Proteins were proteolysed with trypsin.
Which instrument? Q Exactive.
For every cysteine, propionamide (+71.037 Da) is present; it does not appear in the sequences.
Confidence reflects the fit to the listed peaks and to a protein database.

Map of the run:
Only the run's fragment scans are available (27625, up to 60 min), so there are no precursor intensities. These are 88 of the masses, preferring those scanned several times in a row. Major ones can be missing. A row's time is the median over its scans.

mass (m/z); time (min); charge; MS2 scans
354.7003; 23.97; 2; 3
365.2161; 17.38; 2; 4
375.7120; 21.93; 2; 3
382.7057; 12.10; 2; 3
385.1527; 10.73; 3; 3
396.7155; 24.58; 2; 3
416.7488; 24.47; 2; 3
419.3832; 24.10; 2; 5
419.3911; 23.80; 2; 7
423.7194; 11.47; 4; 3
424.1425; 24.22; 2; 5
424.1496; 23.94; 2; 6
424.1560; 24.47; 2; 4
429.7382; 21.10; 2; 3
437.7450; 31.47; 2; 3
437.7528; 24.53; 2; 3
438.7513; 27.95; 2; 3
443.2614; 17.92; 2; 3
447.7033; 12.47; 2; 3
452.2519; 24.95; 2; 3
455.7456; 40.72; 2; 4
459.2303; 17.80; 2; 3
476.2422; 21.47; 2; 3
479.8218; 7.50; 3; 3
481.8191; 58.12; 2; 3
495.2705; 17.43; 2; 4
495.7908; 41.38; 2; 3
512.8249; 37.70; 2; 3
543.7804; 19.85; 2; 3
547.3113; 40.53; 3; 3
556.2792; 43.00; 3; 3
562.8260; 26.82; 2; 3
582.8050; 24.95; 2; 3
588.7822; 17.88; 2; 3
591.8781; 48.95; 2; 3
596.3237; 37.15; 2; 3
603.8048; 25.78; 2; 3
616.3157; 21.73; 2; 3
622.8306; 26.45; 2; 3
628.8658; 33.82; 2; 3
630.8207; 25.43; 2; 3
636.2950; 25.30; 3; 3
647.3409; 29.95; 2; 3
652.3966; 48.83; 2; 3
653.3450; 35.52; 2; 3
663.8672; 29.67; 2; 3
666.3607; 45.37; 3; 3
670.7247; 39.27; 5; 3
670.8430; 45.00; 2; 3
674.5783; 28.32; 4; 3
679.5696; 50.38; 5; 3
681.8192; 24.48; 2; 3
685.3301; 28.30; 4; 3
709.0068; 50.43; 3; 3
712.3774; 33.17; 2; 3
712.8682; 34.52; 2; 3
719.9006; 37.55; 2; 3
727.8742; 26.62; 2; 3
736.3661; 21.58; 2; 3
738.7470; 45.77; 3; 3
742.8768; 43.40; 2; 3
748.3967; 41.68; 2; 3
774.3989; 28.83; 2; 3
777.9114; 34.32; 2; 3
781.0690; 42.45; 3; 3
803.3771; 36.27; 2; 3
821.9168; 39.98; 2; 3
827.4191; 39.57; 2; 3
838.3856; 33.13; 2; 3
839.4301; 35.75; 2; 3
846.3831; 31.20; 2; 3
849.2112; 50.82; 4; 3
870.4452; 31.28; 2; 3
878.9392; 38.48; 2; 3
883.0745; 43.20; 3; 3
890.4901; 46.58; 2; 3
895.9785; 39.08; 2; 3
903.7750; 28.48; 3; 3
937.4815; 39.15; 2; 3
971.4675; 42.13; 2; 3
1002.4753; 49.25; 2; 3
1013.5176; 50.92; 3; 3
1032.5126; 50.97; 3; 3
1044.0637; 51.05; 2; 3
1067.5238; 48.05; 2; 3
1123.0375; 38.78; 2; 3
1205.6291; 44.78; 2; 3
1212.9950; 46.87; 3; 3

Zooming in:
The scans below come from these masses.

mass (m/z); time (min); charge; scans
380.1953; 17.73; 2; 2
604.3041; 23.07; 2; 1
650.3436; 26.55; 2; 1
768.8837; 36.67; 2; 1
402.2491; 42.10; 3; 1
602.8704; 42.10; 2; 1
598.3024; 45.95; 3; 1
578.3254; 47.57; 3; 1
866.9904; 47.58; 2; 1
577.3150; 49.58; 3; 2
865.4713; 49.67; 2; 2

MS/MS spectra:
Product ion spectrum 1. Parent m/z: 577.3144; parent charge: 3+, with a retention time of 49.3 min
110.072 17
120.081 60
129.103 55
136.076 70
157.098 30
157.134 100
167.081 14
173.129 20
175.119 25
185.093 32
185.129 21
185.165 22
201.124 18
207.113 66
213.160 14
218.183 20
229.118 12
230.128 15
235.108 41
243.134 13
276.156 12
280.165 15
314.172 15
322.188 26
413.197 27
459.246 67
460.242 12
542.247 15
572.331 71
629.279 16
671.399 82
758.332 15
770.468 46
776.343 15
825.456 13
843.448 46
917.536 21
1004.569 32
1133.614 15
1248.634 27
Marked peaks: imm. H 110.072, imm. F 120.081, internal PS-CO 157.098, a(2)+ 157.134, internal PS-H2O 167.081, internal SL-CO 173.129, y(1)+ 175.119, internal PS 185.093, b(2)+ 185.129, internal VI-CO 185.165, internal SL 201.124, internal SF-CO 207.113, internal VI 213.160, internal LD 229.118, y(3)++ 230.128, internal SF 235.108, y(2)+ 322.188, y(3)+ 459.246, internal PSLDE 542.247, y(4)+ 572.331, internal PSLDES 629.279, y(5)+ 671.399, y(6)+ 770.468, y(7)+ 917.536, y(8)+ 1004.569, y(9)+ 1133.614, y(10)+ 1248.634
Proposed peptide: AIPSLDESFVVIHFR 0.99

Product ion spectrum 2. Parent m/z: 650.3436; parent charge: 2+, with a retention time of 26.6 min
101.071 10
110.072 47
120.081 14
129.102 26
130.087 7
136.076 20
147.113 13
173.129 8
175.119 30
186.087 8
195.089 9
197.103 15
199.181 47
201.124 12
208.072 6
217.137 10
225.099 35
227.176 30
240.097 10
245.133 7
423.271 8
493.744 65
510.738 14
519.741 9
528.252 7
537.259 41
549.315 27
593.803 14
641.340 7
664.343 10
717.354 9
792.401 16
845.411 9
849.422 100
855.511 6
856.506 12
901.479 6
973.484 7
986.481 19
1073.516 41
Marked peaks: imm. Q 101.071, imm. H 110.072, imm. F 120.081, internal LS-CO 173.129, y(1)+ 175.119, internal GQ 186.087, internal HG 195.089, internal SH-CO 197.103, a(2)+ 199.181, internal LS 201.124, internal SH 225.099, b(2)+ 227.176, y(8)++ 493.744, y(9)-H2O++ 528.252, y(9)++ 537.259, y(4)+ 549.315, y(10)++ 593.803, prec-H2O++ 641.340, y(5)+ 664.343, y(6)+ 792.401, y(7)+ 849.422, y(8)+ 986.481, y(9)+ 1073.516
Proposed peptide: LLSHGQDNLFR 0.99

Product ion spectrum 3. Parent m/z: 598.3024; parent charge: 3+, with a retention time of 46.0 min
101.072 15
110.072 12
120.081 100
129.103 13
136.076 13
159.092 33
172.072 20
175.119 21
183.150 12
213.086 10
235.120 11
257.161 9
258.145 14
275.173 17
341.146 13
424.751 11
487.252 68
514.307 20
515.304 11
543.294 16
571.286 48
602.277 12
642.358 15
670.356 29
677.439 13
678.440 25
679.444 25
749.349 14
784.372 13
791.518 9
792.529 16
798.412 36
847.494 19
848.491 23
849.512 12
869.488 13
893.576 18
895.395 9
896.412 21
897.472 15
Marked peaks: imm. Q 101.072, imm. F 120.081, y(1)-H2O+ 129.103, internal DP 213.086, y(2)-H2O+ 257.161, y(2)-NH3+ 258.145, y(2)+ 275.173, internal PDQ 341.146, y(4)+ 487.252, a(5)+ 543.294, b(5)+ 571.286, y(5)+ 602.277, a(6)+ 642.358, b(6)+ 670.356, y(6)+ 749.349, b(7)+ 798.412, a(8)+ 869.488, y(7)+ 896.412, b(8)+ 897.472
Proposed peptide: DREGIVQVFFDPDQK 0.99

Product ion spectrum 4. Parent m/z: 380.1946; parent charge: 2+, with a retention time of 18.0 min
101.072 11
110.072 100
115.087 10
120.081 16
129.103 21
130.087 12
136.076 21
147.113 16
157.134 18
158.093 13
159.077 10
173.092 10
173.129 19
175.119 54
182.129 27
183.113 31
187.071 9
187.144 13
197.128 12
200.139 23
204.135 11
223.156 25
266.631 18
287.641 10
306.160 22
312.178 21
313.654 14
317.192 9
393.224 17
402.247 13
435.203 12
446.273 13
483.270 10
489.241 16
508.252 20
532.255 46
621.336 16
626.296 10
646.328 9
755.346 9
Marked peaks: no assignments
Proposed peptide: unidentified

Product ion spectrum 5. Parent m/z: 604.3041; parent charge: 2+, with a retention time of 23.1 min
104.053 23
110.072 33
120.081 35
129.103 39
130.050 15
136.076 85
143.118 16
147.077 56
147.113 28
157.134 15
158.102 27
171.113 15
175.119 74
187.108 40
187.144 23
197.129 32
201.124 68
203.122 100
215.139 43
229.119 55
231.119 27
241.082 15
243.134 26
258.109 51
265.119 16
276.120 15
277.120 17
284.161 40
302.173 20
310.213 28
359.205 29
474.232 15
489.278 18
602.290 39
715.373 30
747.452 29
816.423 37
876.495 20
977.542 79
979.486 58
Marked peaks: imm. Y 136.076, y(1)+ 175.119, a(2)+ 201.124, b(2)+ 229.119, y(3)+ 359.205, y(4)+ 474.232, y(5)+ 602.290, y(6)+ 715.373, y(7)+ 816.423, y(8)+ 979.486
Proposed peptide: VEYTIQDSPR 0.99

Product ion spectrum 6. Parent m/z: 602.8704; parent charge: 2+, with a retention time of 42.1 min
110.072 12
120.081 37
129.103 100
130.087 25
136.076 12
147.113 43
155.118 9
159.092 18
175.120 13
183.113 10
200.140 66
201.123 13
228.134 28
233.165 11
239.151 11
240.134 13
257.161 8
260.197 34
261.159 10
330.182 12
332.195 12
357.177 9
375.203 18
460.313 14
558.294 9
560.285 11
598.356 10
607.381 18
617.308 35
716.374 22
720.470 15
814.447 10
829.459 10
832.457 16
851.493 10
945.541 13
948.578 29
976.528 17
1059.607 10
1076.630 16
Marked peaks: imm. F 120.081, y(1)-H2O+ 129.103, y(1)-NH3+ 130.087, y(1)+ 147.113, internal SI-H2O 183.113, internal SI 201.123, internal IF-CO 233.165, b(2)-H2O+ 239.151, b(2)-NH3+ 240.134, b(2)+ 257.161, y(2)+ 260.197, internal IF 261.159, internal QDI 357.177, y(4)+ 460.313, b(5)+ 598.356, y(5)+ 607.381, y(6)+ 720.470, b(7)-H2O+ 814.447, b(7)+ 832.457, b(8)+ 945.541, y(8)+ 948.578, y(9)-NH3+ 1059.607, y(9)+ 1076.630
Proposed peptide: KQDIIFSILK 0.99

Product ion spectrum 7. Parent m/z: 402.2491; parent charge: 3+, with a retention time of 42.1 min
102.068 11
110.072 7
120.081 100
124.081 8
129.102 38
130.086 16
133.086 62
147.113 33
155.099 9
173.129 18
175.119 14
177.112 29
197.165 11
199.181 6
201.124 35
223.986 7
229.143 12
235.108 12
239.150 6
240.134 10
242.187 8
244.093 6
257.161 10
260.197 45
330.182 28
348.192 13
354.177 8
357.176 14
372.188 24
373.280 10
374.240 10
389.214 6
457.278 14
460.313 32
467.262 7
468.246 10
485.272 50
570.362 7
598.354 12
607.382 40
Same neutral mass as scan 6, at another charge and at about the same time. The peaks in common include scan 6's b(2)+, b(5)+, y(1)+, y(2)+, y(4)+ and y(5)+.
Marked peaks: b(2)-H2O++ 120.081, y(1)-H2O+ 129.102, y(1)-NH3+ 130.086, y(1)+ 147.113, internal SI-CO 173.129, internal SI 201.124, internal FS 235.108, b(2)-H2O+ 239.150, b(2)-NH3+ 240.134, y(2)-H2O+ 242.187, internal QD 244.093, b(2)+ 257.161, y(2)+ 260.197, internal IFS-H2O 330.182, internal IFS 348.192, b(3)-H2O+ 354.177, internal QDI 357.176, b(3)+ 372.188, y(3)+ 373.280, a(4)+ 457.278, y(4)+ 460.313, b(4)-H2O+ 467.262, b(4)-NH3+ 468.246, b(4)+ 485.272, a(5)+ 570.362, b(5)+ 598.354, y(5)+ 607.382
Proposed peptide: KQDIIFSILK 0.99

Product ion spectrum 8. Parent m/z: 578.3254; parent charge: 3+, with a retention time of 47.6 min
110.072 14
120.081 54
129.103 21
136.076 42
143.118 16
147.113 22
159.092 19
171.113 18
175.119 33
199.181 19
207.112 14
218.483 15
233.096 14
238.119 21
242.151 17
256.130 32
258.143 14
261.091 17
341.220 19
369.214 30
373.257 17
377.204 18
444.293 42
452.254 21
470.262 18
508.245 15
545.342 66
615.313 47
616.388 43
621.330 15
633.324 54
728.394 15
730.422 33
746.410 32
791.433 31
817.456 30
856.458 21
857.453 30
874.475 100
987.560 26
Marked peaks: imm. Y 136.076, internal LG-CO 143.118, internal LG 171.113, y(1)+ 175.119, b(3)-H2O+ 238.119, b(3)+ 256.130, internal LGS 258.143, a(4)+ 341.220, b(4)+ 369.214, y(3)+ 373.257, y(4)+ 444.293, b(5)-H2O+ 452.254, b(5)+ 470.262, y(5)+ 545.342, b(6)-H2O+ 615.313, b(6)+ 633.324, b(7)-H2O+ 728.394, y(7)+ 730.422, b(7)+ 746.410, y(8)+ 817.456, y(9)-H2O+ 856.458, y(9)-NH3+ 857.453, y(9)+ 874.475, y(10)+ 987.560
Proposed peptide: PSAITYLLGSNATAVVR 0.99

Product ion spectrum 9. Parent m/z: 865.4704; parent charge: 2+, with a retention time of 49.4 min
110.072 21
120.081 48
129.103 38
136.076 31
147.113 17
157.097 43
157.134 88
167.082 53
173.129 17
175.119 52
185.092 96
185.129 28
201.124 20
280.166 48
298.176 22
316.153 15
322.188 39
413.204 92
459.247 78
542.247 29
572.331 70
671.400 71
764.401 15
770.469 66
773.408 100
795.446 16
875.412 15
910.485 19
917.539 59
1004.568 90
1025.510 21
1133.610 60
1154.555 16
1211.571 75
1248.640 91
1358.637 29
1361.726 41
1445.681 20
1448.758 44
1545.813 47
The same neutral mass as scan 1, at another charge and at about the same time. Recurring here: scan 1's y(3)+, y(4)+, y(5)+, y(6)+, y(7)+, y(8)+, y(9)+ and y(10)+.
Marked peaks: imm. H 110.072, imm. F 120.081, internal PS-CO 157.097, a(2)+ 157.134, internal PS-H2O 167.082, internal SL-CO 173.129, y(1)+ 175.119, internal PS 185.092, b(2)+ 185.129, internal SL 201.124, internal IPS-H2O 280.166, internal IPS 298.176, internal SLD 316.153, y(2)+ 322.188, internal PSLD 413.204, y(3)+ 459.247, internal PSLDE 542.247, y(4)+ 572.331, y(5)+ 671.400, y(13)-H2O++ 764.401, y(6)+ 770.469, y(13)++ 773.408, y(7)+ 917.539, y(8)+ 1004.568, y(9)+ 1133.610, y(10)+ 1248.640, y(11)+ 1361.726, y(12)+ 1448.758, y(13)+ 1545.813
Proposed peptide: AIPSLDESFVVIHFR 0.99

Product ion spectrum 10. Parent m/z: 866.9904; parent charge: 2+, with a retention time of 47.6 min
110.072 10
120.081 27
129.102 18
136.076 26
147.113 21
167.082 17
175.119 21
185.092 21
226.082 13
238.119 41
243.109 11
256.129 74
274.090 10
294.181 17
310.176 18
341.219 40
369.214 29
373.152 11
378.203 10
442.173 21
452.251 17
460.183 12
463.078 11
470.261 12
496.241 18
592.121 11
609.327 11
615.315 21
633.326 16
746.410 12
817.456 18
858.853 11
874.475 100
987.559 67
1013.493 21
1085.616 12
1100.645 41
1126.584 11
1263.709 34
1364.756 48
The same neutral mass as scan 8, in a different charge state and at about the same time. Shared peaks include scan 8's b(4)+, b(5)+, b(6)+, b(7)+, y(1)+, y(8)+, y(9)+ and y(10)+.
Marked peaks: imm. Y 136.076, b(2)-H2O+ 167.082, y(1)+ 175.119, b(2)+ 185.092, b(3)-H2O+ 238.119, b(3)+ 256.129, a(4)+ 341.219, b(4)+ 369.214, internal ITY 378.203, b(5)-H2O+ 452.251, b(5)+ 470.261, b(6)-H2O+ 615.315, b(6)+ 633.326, b(7)+ 746.410, y(8)+ 817.456, y(9)+ 874.475, y(10)+ 987.559, y(11)+ 1100.645, y(12)+ 1263.709, y(13)+ 1364.756
Proposed peptide: PSAITYLLGSNATAVVR 0.99

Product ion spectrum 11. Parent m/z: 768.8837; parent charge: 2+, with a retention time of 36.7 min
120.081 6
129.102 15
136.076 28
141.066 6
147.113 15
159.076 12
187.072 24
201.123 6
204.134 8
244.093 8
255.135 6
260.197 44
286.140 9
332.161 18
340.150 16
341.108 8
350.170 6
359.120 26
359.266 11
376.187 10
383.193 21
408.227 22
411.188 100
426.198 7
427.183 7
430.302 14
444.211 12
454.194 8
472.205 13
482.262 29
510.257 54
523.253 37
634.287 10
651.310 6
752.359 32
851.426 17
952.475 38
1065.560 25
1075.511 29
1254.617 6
Marked peaks: imm. F 120.081, y(1)-H2O+ 129.102, y(1)+ 147.113, a(2)+ 159.076, b(2)+ 187.072, internal TV 201.123, y(2)+ 204.134, b(3)+ 244.093, internal GDI 286.140, b(4)-H2O+ 341.108, b(4)+ 359.120, y(4)+ 408.227, a(5)+ 444.211, b(5)-H2O+ 454.194, b(5)+ 472.205, y(5)+ 523.253, y(6)-NH3+ 634.287, y(6)+ 651.310, y(7)+ 752.359, y(8)+ 851.426, y(9)+ 952.475, y(10)+ 1065.560
Proposed peptide: GEGDILTVTQN[+0.9840]GFGK 0.99

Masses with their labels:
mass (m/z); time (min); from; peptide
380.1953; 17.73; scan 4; unlabelled
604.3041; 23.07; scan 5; VEYTIQDSPR
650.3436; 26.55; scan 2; LLSHGQDNLFR
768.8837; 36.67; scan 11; GEGDILTVTQN[+0.9840]GFGK
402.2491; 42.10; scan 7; KQDIIFSILK
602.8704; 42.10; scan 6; KQDIIFSILK
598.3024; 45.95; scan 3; DREGIVQVFFDPDQK
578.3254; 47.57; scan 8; PSAITYLLGSNATAVVR
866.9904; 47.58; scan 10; PSAITYLLGSNATAVVR
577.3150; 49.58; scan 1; AIPSLDESFVVIHFR
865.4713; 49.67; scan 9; AIPSLDESFVVIHFR